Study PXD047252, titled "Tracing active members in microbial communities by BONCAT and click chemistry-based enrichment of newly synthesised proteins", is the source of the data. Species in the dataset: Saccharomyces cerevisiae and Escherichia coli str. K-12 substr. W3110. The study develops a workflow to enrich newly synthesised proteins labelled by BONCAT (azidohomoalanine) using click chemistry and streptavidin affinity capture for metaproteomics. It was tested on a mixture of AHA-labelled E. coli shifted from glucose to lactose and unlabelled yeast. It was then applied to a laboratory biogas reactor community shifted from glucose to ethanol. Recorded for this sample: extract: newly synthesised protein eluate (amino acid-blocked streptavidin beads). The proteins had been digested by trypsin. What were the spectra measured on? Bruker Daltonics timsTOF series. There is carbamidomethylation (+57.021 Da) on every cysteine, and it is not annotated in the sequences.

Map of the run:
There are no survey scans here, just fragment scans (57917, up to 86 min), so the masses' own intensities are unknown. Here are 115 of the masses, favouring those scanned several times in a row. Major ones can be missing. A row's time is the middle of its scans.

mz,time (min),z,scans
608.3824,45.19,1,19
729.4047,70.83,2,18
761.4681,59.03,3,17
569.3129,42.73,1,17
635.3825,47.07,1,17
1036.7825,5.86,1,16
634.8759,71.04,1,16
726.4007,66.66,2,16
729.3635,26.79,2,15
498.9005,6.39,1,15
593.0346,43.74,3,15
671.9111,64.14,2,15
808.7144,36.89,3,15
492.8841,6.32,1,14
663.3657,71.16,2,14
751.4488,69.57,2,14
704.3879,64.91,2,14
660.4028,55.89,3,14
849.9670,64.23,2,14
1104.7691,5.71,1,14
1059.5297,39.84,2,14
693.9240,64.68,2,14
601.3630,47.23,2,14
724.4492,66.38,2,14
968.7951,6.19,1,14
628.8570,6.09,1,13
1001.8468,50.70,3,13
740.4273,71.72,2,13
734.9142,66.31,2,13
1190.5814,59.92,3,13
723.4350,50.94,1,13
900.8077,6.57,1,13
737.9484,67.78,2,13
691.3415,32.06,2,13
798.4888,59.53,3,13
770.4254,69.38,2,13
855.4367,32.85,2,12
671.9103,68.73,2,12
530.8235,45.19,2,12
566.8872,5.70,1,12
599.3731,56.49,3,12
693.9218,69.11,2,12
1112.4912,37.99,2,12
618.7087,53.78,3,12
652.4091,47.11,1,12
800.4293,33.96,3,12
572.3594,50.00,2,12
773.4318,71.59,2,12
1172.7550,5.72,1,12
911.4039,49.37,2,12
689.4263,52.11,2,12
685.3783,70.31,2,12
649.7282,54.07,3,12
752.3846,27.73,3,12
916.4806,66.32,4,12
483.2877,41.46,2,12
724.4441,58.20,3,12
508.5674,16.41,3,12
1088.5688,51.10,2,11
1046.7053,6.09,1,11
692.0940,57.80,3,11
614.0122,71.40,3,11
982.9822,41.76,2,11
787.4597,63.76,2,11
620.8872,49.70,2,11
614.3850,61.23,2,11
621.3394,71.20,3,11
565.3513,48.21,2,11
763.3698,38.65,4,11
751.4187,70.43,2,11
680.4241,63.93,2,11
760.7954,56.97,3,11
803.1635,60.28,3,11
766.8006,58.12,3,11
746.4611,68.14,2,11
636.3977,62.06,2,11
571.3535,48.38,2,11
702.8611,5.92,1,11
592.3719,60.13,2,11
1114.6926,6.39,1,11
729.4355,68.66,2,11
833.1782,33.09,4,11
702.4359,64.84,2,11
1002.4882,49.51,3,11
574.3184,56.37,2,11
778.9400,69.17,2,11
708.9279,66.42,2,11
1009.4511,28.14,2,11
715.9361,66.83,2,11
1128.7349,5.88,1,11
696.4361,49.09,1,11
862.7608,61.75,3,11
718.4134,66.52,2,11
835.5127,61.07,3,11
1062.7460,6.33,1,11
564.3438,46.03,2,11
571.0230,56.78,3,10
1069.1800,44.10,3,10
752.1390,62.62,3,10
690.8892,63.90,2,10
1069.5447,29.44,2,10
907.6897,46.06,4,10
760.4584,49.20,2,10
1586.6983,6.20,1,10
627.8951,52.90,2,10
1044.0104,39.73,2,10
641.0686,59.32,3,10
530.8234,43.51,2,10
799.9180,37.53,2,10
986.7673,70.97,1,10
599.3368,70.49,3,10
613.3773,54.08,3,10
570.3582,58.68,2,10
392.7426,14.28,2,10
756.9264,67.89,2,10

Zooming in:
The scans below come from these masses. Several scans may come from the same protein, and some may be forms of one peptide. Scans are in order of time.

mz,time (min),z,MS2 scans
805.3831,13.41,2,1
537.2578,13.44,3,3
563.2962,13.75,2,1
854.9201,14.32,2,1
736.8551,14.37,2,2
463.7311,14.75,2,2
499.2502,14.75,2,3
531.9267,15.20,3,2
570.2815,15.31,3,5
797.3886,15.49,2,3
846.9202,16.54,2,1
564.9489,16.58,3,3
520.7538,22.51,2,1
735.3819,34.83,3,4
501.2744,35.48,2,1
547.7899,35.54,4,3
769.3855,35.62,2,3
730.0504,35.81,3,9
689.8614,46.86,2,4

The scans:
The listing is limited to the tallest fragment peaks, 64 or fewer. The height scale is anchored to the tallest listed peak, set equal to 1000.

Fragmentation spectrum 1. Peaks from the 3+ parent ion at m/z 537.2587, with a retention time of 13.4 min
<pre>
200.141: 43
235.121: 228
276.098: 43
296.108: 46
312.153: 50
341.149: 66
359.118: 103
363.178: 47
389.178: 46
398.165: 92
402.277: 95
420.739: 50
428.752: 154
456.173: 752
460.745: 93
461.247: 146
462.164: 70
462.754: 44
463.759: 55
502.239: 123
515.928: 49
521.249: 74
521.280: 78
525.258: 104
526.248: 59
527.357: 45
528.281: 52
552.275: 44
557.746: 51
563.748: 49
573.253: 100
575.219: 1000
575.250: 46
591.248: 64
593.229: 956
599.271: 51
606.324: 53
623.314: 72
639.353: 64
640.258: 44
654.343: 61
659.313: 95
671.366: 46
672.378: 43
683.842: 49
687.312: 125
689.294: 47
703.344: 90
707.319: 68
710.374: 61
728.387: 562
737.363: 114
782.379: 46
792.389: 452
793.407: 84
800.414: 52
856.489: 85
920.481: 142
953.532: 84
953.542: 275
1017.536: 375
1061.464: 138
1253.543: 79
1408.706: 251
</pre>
Peak identities: y4 at 402.28, y6 at 606.32, y8 at 792.39, y9 at 920.48, y9++ at 460.75, y10 at 1017.54, b2 at 235.12, b5 at 593.23, b10 at 1061.46, y7-CH4SO at 671.37, y8-CH4SO at 728.39, y9-CH4SO at 856.49, y10-CH4SO at 953.54, y14-CH4SO at 1408.71, b5-H2O at 575.22, prec-CH4SO+++ at 515.93, GM[+15.9949]A internal at 276.10, END internal at 359.12, PEND internal at 456.17
Putative peptide: HPENDPKGEGM[+15.9949]AIAK
Match probability: 0.99
Source protein: Ketol-acid reductoisomerase (NADP(+)) (ilvC, P05793)

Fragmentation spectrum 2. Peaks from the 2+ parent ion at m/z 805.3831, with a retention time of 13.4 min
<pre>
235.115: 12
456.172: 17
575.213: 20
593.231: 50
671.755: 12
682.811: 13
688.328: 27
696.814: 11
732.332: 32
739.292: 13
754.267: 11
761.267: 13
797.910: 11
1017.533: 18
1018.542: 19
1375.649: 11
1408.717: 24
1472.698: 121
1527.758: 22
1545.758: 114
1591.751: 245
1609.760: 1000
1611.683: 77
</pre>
The same neutral mass as scan 1, at another charge and at about the same time. Shared peaks include scan 1's b2, b5 and y10.
Peak identities: y10 at 1017.53, y13 at 1375.65, y13++ at 688.33, y14 at 1472.70, b2 at 235.12, b5 at 593.23, b13++ at 696.81, b14++ at 732.33, b5-H2O at 575.21, prec at 1609.76, y10 isotope at 1018.54
Putative peptide: HPENDPKGEGM[+15.9949]AIAK
Match probability: 0.90
Source protein: Ketol-acid reductoisomerase (NADP(+)) (ilvC, P05793)

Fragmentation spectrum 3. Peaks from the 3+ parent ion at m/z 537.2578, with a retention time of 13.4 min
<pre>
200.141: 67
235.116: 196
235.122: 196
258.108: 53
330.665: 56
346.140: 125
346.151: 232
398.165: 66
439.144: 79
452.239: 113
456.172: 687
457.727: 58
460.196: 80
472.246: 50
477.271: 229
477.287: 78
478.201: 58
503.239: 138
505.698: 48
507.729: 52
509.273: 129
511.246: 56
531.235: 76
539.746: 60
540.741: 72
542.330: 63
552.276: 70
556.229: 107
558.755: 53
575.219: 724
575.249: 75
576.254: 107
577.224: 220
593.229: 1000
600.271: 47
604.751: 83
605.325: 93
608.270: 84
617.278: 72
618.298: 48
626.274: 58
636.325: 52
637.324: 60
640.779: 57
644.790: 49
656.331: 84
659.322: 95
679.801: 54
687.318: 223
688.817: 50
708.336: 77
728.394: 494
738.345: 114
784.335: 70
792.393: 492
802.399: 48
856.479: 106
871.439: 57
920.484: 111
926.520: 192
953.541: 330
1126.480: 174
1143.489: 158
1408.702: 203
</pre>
The same precursor as scan 1 and at about the same time. Recurring here: that scan's b2, b5, y8 and y9.
Peak identities: y8 at 792.39, y9 at 920.48, y10++ at 509.27, b2 at 235.12, b4 at 478.20, b5 at 593.23, b10++ at 531.24, b11++ at 604.75, y6-CH4SO at 542.33, y8-CH4SO at 728.39, y9-NH3++ at 452.24, y10-CH4SO at 953.54, y10-CH4SO++ at 477.27, y14-CH4SO at 1408.70, b3-H2O at 346.15, b4-H2O at 460.20, b5-H2O at 575.22, PEND internal at 456.17
Putative peptide: HPENDPKGEGM[+15.9949]AIAK
Match probability: 0.99
Source protein: Ketol-acid reductoisomerase (NADP(+)) (ilvC, P05793)

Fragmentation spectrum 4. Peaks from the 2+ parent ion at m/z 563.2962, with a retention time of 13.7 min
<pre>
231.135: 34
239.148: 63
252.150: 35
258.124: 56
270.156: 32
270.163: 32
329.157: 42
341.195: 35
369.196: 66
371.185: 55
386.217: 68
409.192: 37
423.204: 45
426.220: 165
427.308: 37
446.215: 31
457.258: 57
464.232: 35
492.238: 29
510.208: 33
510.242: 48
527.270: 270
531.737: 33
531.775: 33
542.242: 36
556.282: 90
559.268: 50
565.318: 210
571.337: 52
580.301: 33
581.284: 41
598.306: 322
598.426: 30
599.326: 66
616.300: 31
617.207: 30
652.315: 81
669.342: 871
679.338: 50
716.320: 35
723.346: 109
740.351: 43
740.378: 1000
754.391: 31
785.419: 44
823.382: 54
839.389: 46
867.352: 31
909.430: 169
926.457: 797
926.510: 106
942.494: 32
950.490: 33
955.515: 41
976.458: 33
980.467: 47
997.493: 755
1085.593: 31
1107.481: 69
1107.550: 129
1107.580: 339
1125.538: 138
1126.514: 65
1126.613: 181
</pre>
Peak identities: y3 at 369.20, y4 at 426.22, y5 at 527.27, y6 at 598.31, y7 at 669.34, y8 at 740.38, y9 at 926.46, y10 at 997.49, b3 at 386.22, b4 at 457.26, b6 at 599.33, y4-NH3 at 409.19, y5-NH3 at 510.24, y6-H2O at 580.30, y6-NH3 at 581.28, y7-NH3 at 652.32, y8-NH3 at 723.35, y9-NH3 at 909.43, y10-NH3 at 980.47, a6 at 571.34, AW internal at 258.12
Putative peptide: KAWAAATGGHR
Match probability: 0.99
Source protein: Ketol-acid reductoisomerase (NADP(+)) (ilvC, P05793)

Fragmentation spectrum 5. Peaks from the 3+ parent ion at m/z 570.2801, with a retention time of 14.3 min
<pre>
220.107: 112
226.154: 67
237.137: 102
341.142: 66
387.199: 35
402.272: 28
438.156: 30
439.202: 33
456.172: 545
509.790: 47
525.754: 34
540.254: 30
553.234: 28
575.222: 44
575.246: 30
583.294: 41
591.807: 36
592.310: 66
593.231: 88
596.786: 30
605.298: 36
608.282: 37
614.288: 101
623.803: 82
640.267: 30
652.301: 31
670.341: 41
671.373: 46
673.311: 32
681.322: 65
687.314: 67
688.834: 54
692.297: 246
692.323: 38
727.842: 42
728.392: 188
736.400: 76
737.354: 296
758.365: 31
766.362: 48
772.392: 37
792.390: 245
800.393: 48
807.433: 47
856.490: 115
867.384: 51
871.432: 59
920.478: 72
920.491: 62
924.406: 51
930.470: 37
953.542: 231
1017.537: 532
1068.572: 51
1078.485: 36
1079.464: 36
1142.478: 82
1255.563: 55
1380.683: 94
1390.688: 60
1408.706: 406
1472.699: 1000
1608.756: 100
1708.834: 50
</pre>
Against scan 1, this peptide measures about 99.06 Da heavier. Shared peaks include that scan's y4, y8, y9 and y10. Shifted by that mass: that scan's b5 to 692.30 (b6 here).
Peak identities: y4 at 402.27, y8 at 792.39, y9 at 920.49, y10 at 1017.54, y12++ at 623.80, y14 at 1472.70, b2 at 237.14, b6 at 692.30, y7-CH4SO at 671.37, y8-CH4SO at 728.39, y9-CH4SO at 856.49, y10-CH4SO at 953.54, y11-CH4SO at 1068.57, y12-CH4SO++ at 591.81, y14-CH4SO at 1408.71, y14-H2O++ at 727.84, b14-H2O++ at 737.35, prec at 1708.83, PEN internal at 341.14, PEND internal at 456.17, PENDPK internal at 681.32
Putative peptide: VHPENDPKGEGM[+15.9949]AIAK
Match probability: 0.90
Source protein: Ketol-acid reductoisomerase (NADP(+)) (ilvC, P05793)

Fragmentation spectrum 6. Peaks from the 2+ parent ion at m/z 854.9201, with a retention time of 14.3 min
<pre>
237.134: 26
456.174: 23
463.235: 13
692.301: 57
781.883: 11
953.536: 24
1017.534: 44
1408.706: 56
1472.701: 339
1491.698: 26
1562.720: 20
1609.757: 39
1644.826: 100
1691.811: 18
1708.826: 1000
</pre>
Same neutral mass as scan 5, at another charge and at about the same time. Shared peaks include scan 5's b2, b6, y10 and y14.
Peak identities: y10 at 1017.53, y14 at 1472.70, y15 at 1609.76, b2 at 237.13, b4 at 463.24, b6 at 692.30, b14 at 1491.70, b15 at 1562.72, y10-CH4SO at 953.54, y14-CH4SO at 1408.71, prec at 1708.83, PEND internal at 456.17
Putative peptide: VHPENDPKGEGM[+15.9949]AIAK
Match probability: 0.90
Source protein: Ketol-acid reductoisomerase (NADP(+)) (ilvC, P05793)

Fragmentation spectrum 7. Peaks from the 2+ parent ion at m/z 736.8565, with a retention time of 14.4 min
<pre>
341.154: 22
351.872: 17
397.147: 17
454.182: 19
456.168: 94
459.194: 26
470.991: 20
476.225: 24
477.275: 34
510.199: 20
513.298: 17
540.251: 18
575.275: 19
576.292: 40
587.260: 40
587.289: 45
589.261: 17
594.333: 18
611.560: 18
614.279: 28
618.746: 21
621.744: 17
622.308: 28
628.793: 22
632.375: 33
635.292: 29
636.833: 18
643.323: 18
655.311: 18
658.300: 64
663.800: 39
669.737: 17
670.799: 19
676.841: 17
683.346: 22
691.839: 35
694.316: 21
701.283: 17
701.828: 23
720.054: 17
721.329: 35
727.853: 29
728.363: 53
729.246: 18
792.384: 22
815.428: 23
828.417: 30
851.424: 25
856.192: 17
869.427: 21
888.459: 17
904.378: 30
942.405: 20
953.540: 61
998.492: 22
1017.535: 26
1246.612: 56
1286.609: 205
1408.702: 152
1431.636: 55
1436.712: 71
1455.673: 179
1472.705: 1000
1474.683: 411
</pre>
Peak identities: y8 at 792.38, y10 at 1017.54, y12 at 1246.61, b4 at 456.17, b13++ at 663.80, y10-CH4SO at 953.54, b9-NH3++ at 454.18, prec-H2O++ at 727.85, prec at 1472.71
Putative peptide: PENDPKGEGM[+15.9949]AIAK
Match probability: 0.30
Close rivals: something unlisted (prob. 0.70)
Source protein: Ketol-acid reductoisomerase (NADP(+)) (ilvC, P05793), if the peptide is right

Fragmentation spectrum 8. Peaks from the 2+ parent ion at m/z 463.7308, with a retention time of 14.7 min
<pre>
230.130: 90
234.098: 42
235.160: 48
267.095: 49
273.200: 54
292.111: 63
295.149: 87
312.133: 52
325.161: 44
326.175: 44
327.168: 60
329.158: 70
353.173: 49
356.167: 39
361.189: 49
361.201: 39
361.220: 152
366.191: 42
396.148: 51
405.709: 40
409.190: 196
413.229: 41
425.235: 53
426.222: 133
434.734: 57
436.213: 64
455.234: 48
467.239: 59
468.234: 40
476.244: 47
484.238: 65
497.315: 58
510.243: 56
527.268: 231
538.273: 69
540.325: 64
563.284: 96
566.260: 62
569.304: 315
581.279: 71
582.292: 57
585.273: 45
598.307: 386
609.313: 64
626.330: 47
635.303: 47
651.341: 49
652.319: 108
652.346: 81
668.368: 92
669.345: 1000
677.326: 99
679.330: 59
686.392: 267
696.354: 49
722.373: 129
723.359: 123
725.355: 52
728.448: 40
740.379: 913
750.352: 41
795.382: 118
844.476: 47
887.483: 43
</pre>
Against scan 4, this peptide measures about 199.13 Da lighter. Shared peaks include that scan's y4, y5, y6, y7 and y8.
Peak identities: y4 at 426.22, y5 at 527.27, y6 at 598.31, y7 at 669.35, y8 at 740.38, b3 at 329.16, y2-NH3 at 295.15, y4-NH3 at 409.19, y5-NH3 at 510.24, y6-NH3 at 581.28, y7-H2O at 651.34, y7-NH3 at 652.32, y7-H2O++ at 326.18, y8-H2O at 722.37, y8-NH3 at 723.36, a2 at 230.13
Putative peptide: WAAATGGHR
Match probability: 0.99
Source protein: Ketol-acid reductoisomerase (NADP(+)) (ilvC, P05793)

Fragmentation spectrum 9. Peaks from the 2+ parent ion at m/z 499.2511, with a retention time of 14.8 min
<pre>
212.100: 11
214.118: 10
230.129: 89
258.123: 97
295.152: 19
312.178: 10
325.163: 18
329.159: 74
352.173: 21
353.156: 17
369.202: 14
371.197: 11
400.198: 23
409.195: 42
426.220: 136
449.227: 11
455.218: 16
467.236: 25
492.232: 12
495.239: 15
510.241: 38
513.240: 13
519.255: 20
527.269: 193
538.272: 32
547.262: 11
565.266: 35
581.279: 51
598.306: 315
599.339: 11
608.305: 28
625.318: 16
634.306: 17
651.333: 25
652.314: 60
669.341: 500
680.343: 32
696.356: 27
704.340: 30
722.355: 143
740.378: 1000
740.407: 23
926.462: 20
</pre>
Relative to scan 8, this peptide measures about 71.04 Da heavier. The peaks in common include scan 8's y4, y5, y6, y7 and y8. Moved by the same mass: that scan's b3 to 400.20 (b4 here).
Peak identities: y2 at 312.18, y3 at 369.20, y4 at 426.22, y5 at 527.27, y6 at 598.31, y7 at 669.34, y8 at 740.38, y9 at 926.46, b2 at 258.12, b3 at 329.16, b4 at 400.20, y2-NH3 at 295.15, y3-NH3 at 352.17, y4-NH3 at 409.20, y5-NH3 at 510.24, y6-NH3 at 581.28, y7-H2O at 651.33, y7-NH3 at 652.31, y9-NH3++ at 455.22, a2 at 230.13, AAA internal at 214.12, TGGH internal at 353.16
Putative peptide: AWAAATGGHR
Match probability: 0.99
Source protein: Ketol-acid reductoisomerase (NADP(+)) (ilvC, P05793)

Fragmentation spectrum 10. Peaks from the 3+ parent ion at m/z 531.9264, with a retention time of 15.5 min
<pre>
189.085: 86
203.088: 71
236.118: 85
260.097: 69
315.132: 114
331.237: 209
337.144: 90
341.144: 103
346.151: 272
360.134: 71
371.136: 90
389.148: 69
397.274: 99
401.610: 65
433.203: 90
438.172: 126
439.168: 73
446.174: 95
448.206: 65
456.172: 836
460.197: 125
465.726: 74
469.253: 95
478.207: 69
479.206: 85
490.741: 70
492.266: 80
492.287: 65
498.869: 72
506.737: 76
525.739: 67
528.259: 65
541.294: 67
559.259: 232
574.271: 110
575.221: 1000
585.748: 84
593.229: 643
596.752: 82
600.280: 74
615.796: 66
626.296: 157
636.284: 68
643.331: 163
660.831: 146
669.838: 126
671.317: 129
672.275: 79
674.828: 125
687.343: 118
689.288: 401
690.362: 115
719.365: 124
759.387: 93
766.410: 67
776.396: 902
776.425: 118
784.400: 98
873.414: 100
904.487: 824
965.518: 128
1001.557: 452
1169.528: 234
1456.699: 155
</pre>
Against scan 3, the neutral mass is about 15.99 Da lighter. Recurring here: scan 3's b4 and b5. Shifted by that mass, divided by the ion's charge: scan 3's b11++ to 596.75, y8 to 776.40, y9 to 904.49.
Peak identities: y3 at 331.24, y7 at 719.37, y8 at 776.40, y9 at 904.49, y10 at 1001.56, y14 at 1456.70, b4 at 478.21, b5 at 593.23, b11++ at 596.75, y10-H2O++ at 492.27, y13-H2O++ at 671.32, b3-H2O at 346.15, b4-H2O at 460.20, b5-H2O at 575.22, b6-H2O at 672.28, PEN internal at 341.14, EGMA internal at 389.15, PEND internal at 456.17, PKGEGM internal at 600.28
Putative peptide: HPENDPKGEGMAIAK
Match probability: 0.99
Source protein: Ketol-acid reductoisomerase (NADP(+)) (ilvC, P05793)

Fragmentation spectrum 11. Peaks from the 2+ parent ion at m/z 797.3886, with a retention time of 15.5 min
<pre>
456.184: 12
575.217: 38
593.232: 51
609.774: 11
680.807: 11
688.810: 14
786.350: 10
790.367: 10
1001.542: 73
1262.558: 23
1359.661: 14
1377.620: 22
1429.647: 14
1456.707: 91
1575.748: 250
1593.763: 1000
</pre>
The same neutral mass as scan 10, at another charge and at about the same time. Shared peaks include scan 10's b5, y10 and y14.
Peak identities: y10 at 1001.54, y13 at 1359.66, y14 at 1456.71, b5 at 593.23, b13++ at 688.81, b5-H2O at 575.22, b14-H2O at 1429.65, prec at 1593.76
Putative peptide: HPENDPKGEGMAIAK
Match probability: 0.90
Source protein: Ketol-acid reductoisomerase (NADP(+)) (ilvC, P05793)

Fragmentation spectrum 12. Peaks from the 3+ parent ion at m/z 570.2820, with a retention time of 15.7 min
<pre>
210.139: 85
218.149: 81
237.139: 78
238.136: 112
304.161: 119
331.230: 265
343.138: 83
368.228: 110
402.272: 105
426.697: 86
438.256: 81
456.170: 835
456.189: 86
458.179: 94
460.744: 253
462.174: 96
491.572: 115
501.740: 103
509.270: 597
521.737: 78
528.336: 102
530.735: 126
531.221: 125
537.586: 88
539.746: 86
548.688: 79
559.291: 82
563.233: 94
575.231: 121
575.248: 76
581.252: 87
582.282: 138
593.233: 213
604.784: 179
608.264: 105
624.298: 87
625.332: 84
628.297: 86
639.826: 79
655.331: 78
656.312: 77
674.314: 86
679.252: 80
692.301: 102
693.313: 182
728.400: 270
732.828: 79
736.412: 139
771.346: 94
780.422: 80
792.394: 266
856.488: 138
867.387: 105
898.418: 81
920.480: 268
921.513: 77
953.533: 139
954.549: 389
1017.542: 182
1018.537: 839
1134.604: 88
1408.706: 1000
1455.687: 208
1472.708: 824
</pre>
The same neutral mass as scan 6, at another charge. Shared peaks include that scan's b2, b6, y10 and y14.
Peak identities: y2 at 218.15, y3 at 331.23, y4 at 402.27, y8 at 792.39, y9 at 920.48, y9++ at 460.74, y10 at 1017.54, y10++ at 509.27, y14 at 1472.71, y14+++ at 491.57, b2 at 237.14, b6 at 692.30, y9-CH4SO at 856.49, y14-CH4SO at 1408.71, y14-NH3 at 1455.69, b7-H2O at 771.35, PEND internal at 456.17
Putative peptide: VHPENDPKGEGM[+15.9949]AIAK
Match probability: 0.85
Close rivals: something unlisted (prob. 0.15)
Source protein: Ketol-acid reductoisomerase (NADP(+)) (ilvC, P05793)

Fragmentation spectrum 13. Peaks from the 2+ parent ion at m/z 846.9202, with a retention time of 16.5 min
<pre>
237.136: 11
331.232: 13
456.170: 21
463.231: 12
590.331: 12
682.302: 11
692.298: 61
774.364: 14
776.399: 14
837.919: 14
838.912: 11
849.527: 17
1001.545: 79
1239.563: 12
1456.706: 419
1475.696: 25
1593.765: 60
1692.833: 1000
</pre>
Relative to scan 5, this peptide measures about 15.99 Da lighter. Shared peaks include scan 5's b2 and b6. Shifted by that mass: that scan's y8 to 776.40, y10 to 1001.55, y14 to 1456.71.
Peak identities: y3 at 331.23, y6 at 590.33, y8 at 776.40, y10 at 1001.55, y14 at 1456.71, y15 at 1593.77, b2 at 237.14, b4 at 463.23, b6 at 692.30, b14 at 1475.70, prec-H2O++ at 837.92, prec at 1692.83, PEND internal at 456.17
Putative peptide: VHPENDPKGEGMAIAK
Match probability: 0.99
Source protein: Ketol-acid reductoisomerase (NADP(+)) (ilvC, P05793)

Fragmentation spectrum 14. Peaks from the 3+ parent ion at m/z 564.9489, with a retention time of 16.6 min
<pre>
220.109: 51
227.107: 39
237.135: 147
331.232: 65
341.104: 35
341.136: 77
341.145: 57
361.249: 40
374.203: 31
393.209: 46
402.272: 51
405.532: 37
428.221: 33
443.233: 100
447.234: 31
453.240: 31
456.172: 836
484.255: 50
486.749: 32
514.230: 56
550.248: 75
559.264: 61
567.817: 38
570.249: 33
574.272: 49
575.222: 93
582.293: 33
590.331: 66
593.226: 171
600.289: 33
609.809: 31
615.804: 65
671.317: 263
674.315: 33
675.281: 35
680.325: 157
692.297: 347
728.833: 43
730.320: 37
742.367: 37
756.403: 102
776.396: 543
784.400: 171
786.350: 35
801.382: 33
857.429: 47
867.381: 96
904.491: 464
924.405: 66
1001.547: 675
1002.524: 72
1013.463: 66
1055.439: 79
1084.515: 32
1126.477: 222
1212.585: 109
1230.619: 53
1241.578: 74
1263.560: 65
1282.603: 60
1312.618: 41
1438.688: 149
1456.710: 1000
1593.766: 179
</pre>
Same neutral mass as scan 13, at another charge and at about the same time. The peaks in common include scan 13's b2, b6, y3, y6, y8, y10, y14 and y15.
Peak identities: y3 at 331.23, y4 at 402.27, y6 at 590.33, y8 at 776.40, y9 at 904.49, y10 at 1001.55, y12 at 1230.62, y12++ at 615.80, y13++ at 680.33, y14 at 1456.71, y15 at 1593.77, b2 at 237.14, b6 at 692.30, y12-H2O at 1212.59, y13-H2O++ at 671.32, y14-H2O at 1438.69, b6-NH3 at 675.28, prec-NH3+++ at 559.26, PEN internal at 341.15, PEND internal at 456.17
Putative peptide: VHPENDPKGEGMAIAK
Match probability: 0.99
Source protein: Ketol-acid reductoisomerase (NADP(+)) (ilvC, P05793)

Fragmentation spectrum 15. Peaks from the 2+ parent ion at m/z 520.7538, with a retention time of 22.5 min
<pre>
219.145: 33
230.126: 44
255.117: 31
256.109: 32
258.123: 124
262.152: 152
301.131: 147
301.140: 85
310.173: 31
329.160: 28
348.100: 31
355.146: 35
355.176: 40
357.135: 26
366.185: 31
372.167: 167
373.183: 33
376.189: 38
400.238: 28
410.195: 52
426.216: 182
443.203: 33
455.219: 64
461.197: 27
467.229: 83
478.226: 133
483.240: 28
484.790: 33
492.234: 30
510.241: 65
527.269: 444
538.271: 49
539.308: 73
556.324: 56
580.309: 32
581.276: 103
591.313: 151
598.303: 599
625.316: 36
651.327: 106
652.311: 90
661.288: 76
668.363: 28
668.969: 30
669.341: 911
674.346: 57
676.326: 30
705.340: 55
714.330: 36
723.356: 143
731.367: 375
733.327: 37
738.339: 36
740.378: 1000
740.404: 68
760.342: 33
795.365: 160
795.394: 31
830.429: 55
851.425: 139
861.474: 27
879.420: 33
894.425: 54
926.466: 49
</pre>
Compared with scan 9, this peptide measures about 43.01 Da heavier. Shared peaks include scan 9's y4, y5, y6, y7, y8 and y9. Shifted by that mass: that scan's b2 to 301.13, b3 to 372.17, b4 to 443.20.
Peak identities: y4 at 426.22, y5 at 527.27, y6 at 598.30, y7 at 669.34, y8 at 740.38, y9 at 926.47, b2 at 301.13, b3 at 372.17, b4 at 443.20, y5-NH3 at 510.24, y6-NH3 at 581.28, y7-H2O at 651.33, y7-NH3 at 652.31, y8-NH3 at 723.36, y9-NH3++ at 455.22, WA-CO internal at 230.13, WA internal at 258.12, WAA internal at 329.16
Putative peptide: [+43.0058]-AWAAATGGHR
Match probability: 0.85
Close rivals: something unlisted (prob. 0.15)
Source protein: Ketol-acid reductoisomerase (NADP(+)) (ilvC, P05793)

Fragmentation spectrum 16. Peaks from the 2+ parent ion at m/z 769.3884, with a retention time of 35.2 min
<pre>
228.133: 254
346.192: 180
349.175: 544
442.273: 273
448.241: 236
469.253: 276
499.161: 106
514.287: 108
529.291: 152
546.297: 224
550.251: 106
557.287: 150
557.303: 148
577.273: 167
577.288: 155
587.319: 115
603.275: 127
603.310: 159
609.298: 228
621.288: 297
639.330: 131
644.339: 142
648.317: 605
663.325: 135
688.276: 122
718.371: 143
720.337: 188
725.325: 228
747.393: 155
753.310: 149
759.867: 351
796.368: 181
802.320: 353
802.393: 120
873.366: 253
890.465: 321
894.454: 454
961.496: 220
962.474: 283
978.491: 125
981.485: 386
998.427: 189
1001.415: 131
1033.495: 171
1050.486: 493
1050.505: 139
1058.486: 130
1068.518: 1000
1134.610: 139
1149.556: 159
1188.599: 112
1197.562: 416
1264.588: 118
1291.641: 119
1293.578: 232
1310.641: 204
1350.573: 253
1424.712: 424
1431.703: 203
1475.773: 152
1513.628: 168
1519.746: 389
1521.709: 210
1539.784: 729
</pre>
Peak identities: y3 at 349.18, y4 at 448.24, y6 at 648.32, y7 at 747.39, y8 at 894.45, y9 at 981.49, y10 at 1068.52, y11 at 1197.56, y12 at 1310.64, b3 at 228.13, b6 at 557.29, b9 at 890.47, b10 at 961.50, y10-H2O at 1050.51
Putative peptide: AGVLESSFVAEVKSD
Match probability: 0.99
Source protein: Ketol-acid reductoisomerase (NADP(+)) (ilvC, P05793)

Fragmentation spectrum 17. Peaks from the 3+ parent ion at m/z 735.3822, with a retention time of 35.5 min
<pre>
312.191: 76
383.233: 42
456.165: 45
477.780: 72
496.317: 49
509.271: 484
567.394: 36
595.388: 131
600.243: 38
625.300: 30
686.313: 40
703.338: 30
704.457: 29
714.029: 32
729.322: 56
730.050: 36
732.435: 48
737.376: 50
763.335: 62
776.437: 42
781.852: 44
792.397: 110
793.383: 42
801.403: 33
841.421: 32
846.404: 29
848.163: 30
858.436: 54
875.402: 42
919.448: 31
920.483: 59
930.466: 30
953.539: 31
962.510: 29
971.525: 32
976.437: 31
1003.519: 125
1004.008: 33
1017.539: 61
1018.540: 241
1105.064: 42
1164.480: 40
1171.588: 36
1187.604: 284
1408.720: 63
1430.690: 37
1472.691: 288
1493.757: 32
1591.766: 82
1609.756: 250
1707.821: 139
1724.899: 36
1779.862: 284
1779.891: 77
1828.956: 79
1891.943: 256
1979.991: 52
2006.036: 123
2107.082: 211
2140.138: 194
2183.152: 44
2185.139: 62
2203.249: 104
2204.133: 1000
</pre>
Compared with scan 6, this peptide measures about 495.30 Da heavier. Shared peaks include that scan's y10, y14 and y15. Shifted by that mass: that scan's b2 to 732.44 (b7 here), b6 to 1187.60 (b11 here).
Peak identities: y8 at 792.40, y9 at 920.48, y10 at 1017.54, y10++ at 509.27, y14 at 1472.69, y15 at 1609.76, y17 at 1779.86, y19 at 2006.04, y19++ at 1003.52, y20 at 2107.08, b3 at 312.19, b5 at 496.32, b6 at 595.39, b7 at 732.44, b11 at 1187.60, y10-CH4SO at 953.54, y15-H2O at 1591.77, y16-NH3++ at 846.40, y18-CH4SO at 1828.96, y19-CH4SO++ at 971.53, prec at 2204.13
Putative peptide: PTLIAVHPENDPKGEGM[+15.9949]AIAK
Match probability: 0.99
Source protein: Ketol-acid reductoisomerase (NADP(+)) (ilvC, P05793)

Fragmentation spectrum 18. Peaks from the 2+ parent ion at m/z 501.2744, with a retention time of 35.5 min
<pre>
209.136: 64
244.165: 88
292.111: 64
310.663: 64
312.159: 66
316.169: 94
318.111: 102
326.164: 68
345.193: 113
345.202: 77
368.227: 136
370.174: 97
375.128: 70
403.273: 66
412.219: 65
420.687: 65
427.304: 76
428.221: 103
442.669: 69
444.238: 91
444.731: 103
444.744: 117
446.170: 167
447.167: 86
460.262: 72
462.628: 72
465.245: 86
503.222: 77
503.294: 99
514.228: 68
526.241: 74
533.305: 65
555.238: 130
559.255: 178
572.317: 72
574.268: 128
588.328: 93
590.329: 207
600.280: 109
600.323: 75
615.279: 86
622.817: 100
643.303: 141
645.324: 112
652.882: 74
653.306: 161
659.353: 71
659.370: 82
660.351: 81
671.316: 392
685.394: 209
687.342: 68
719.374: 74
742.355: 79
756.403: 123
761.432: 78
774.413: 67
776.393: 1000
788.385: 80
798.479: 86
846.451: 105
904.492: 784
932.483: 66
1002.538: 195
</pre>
Relative to scan 10, this peptide measures about 592.22 Da lighter. Recurring here: scan 10's y7, y8 and y9.
Peak identities: y5 at 533.31, y6 at 590.33, y7 at 719.37, y8 at 776.39, y9 at 904.49, b4 at 412.22, b6 at 600.28, b7 at 671.32, b9++ at 428.22, y9-NH3++ at 444.24, b7-H2O at 653.31, MAI internal at 316.17, EGM internal at 318.11
Putative peptide: PKGEGMAIAK
Match probability: 0.99
Source protein: Ketol-acid reductoisomerase (NADP(+)) (ilvC, P05793)

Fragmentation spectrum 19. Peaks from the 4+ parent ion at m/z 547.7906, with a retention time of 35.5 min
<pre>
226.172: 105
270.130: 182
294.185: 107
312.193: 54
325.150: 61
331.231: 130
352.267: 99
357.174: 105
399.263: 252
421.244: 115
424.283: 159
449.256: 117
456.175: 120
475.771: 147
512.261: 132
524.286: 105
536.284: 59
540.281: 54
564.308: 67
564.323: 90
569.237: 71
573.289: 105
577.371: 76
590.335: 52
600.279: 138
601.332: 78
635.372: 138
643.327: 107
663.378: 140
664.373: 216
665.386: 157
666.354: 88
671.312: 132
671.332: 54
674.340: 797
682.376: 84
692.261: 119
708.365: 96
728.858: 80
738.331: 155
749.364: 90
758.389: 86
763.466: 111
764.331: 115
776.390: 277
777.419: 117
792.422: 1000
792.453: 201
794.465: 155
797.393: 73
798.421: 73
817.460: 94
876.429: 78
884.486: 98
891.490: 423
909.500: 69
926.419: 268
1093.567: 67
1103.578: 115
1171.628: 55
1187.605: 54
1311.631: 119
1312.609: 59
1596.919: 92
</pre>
Relative to scan 17, this peptide measures about 15.99 Da lighter. Shared peaks include scan 17's b3 and b11. Moved by the same mass: that scan's y8 to 776.39.
Peak identities: y3 at 331.23, y6 at 590.34, y8 at 776.39, y14++ at 728.86, y15++ at 797.39, b3 at 312.19, b11 at 1187.61, y8-H2O at 758.39, y13-H2O++ at 671.33, b3-H2O at 294.19, b6-H2O at 577.37
Putative peptide: PTLIAVHPENDPKGEGMAIAK
Match probability: 0.90
Source protein: Ketol-acid reductoisomerase (NADP(+)) (ilvC, P05793)

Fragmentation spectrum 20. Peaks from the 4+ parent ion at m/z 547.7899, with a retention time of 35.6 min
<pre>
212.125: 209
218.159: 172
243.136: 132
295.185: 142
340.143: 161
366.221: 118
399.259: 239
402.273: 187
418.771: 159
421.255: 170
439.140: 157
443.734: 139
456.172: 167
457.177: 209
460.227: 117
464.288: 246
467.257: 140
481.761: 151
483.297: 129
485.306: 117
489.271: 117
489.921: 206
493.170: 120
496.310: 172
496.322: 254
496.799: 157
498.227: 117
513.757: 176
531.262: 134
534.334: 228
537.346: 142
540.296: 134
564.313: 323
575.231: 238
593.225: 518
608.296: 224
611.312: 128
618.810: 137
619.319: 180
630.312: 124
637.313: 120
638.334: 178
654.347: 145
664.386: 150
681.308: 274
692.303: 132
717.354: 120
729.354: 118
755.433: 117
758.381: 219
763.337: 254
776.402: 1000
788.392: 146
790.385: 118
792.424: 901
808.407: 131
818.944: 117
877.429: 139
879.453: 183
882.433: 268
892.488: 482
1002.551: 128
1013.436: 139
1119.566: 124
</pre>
Peak identities: nothing assigned
Putative peptide: no peptide assigned

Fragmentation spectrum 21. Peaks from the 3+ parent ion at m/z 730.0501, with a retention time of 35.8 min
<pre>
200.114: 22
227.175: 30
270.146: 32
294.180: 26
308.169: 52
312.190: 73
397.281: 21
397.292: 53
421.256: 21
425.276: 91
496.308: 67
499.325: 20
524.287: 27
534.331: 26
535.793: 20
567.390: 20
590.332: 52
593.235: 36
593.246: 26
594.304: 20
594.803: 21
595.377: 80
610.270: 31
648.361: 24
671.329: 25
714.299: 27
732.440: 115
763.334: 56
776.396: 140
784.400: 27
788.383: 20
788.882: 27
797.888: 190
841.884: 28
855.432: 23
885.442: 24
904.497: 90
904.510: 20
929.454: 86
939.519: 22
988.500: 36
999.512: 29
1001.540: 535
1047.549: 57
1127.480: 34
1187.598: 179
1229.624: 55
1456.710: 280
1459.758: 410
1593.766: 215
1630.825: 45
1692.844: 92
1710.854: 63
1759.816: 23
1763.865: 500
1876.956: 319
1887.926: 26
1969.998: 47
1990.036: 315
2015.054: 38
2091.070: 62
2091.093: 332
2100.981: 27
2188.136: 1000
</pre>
The same neutral mass as scan 19, at another charge and at about the same time. The peaks in common include that scan's b3, b11, y6 and y8.
Peak identities: y6 at 590.33, y8 at 776.40, y9 at 904.50, y10 at 1001.54, y14 at 1456.71, y15 at 1593.77, y16 at 1692.84, y17 at 1763.87, y18 at 1876.96, y19 at 1990.04, y20 at 2091.09, b3 at 312.19, b4 at 425.28, b5 at 496.31, b6 at 595.38, b7 at 732.44, b11 at 1187.60, b11++ at 594.30, b18++ at 929.45, y13-H2O++ at 671.33, y15-H2O++ at 788.38, y15-NH3++ at 788.88, b3-H2O at 294.18, b17-NH3++ at 885.44, a4 at 397.28, prec at 2188.14, LI internal at 227.18, AVH internal at 308.17, IAVH internal at 421.26, b11++ isotope at 594.80
Putative peptide: PTLIAVHPENDPKGEGMAIAK
Match probability: 0.99
Source protein: Ketol-acid reductoisomerase (NADP(+)) (ilvC, P05793)

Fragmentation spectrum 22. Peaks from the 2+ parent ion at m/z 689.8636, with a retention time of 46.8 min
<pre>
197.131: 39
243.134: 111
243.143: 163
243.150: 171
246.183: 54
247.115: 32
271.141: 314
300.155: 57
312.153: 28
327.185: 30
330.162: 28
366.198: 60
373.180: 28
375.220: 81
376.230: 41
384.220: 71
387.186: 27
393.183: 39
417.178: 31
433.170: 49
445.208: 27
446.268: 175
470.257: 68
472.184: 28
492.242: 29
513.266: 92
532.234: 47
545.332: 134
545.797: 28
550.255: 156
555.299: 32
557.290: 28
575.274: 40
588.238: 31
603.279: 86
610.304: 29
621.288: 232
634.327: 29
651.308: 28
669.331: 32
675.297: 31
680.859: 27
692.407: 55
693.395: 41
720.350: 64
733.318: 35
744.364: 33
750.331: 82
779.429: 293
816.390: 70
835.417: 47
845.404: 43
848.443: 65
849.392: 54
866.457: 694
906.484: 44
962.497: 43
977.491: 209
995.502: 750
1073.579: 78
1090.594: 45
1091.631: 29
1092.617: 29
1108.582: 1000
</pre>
Peak identities: y2 at 246.18, y3 at 375.22, y4 at 446.27, y5 at 545.33, y6 at 692.41, y7 at 779.43, y8 at 866.46, y9 at 995.50, y10 at 1108.58, b3 at 271.14, b4 at 384.22, b5 at 513.27, y8-H2O at 848.44, y9-H2O at 977.49, y10-H2O at 1090.59, y10-H2O++ at 545.80, b7-H2O at 669.33, b8-H2O at 816.39, a3 at 243.14, prec-H2O++ at 680.86, LE internal at 243.13, VAE internal at 300.16
Putative peptide: [+43.0058]-AGVLESSFVAEVK
Match probability: 0.85
Close rivals: something unlisted (prob. 0.15)
Source protein: Ketol-acid reductoisomerase (NADP(+)) (ilvC, P05793)

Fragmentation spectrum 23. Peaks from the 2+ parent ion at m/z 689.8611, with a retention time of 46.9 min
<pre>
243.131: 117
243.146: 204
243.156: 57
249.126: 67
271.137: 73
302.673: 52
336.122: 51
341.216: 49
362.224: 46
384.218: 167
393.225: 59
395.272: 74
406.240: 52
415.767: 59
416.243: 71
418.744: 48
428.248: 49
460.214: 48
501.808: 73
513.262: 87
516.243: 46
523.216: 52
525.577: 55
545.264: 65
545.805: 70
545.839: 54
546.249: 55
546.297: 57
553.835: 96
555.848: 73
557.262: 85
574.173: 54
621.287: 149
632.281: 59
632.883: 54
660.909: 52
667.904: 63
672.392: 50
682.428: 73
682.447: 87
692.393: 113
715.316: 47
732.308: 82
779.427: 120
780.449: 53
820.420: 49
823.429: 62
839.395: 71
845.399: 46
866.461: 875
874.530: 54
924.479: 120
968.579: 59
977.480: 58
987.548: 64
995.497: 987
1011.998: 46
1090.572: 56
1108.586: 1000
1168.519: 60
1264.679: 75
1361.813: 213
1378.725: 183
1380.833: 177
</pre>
The same precursor as scan 22 and at about the same time. The peaks in common include scan 22's b3, b4, b5, y6, y7, y8, y9 and y10.
Peak identities: y6 at 692.39, y7 at 779.43, y8 at 866.46, y9 at 995.50, y10 at 1108.59, y12 at 1264.68, b3 at 271.14, b4 at 384.22, b5 at 513.26, y4-H2O at 428.25, y9-H2O at 977.48, y10-H2O at 1090.57, a3 at 243.15, LE internal at 243.13
Putative peptide: [+43.0058]-AGVLESSFVAEVK
Match probability: 0.85
Close rivals: something unlisted (prob. 0.15)
Source protein: Ketol-acid reductoisomerase (NADP(+)) (ilvC, P05793)

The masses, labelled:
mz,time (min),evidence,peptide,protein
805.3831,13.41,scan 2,HPENDPKGEGM[+15.9949]AIAK,ilvC
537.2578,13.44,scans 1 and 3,HPENDPKGEGM[+15.9949]AIAK,ilvC
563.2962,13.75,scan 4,KAWAAATGGHR,ilvC
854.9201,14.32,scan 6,VHPENDPKGEGM[+15.9949]AIAK,ilvC
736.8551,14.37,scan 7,PENDPKGEGM[+15.9949]AIAK (only a guess),"ilvC, if the peptide is right"
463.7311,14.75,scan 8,WAAATGGHR,ilvC
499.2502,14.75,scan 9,AWAAATGGHR,ilvC
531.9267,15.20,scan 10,HPENDPKGEGMAIAK,ilvC
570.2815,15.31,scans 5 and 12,VHPENDPKGEGM[+15.9949]AIAK,ilvC
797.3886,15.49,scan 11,HPENDPKGEGMAIAK,ilvC
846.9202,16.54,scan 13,VHPENDPKGEGMAIAK,ilvC
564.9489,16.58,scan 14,VHPENDPKGEGMAIAK,ilvC
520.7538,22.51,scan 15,[+43.0058]-AWAAATGGHR,ilvC
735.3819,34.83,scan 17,PTLIAVHPENDPKGEGM[+15.9949]AIAK,ilvC
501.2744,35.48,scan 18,PKGEGMAIAK,ilvC
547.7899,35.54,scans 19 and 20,PTLIAVHPENDPKGEGMAIAK,ilvC
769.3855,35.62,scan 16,AGVLESSFVAEVKSD,ilvC
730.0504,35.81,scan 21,PTLIAVHPENDPKGEGMAIAK,ilvC
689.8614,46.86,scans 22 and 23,[+43.0058]-AGVLESSFVAEVK,ilvC

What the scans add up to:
- Scans 1, 2, 3, 4, 5, 6, 8, 9, 10, 11, 12, 13, 14, 15, 16, 17, 18, 19, 21, 22 and 23: 9 peptides of Ketol-acid reductoisomerase (NADP(+)) (ilvC, P05793). These scans cover residues 172-217 of its 491 residues. Scan 7 may belong here too.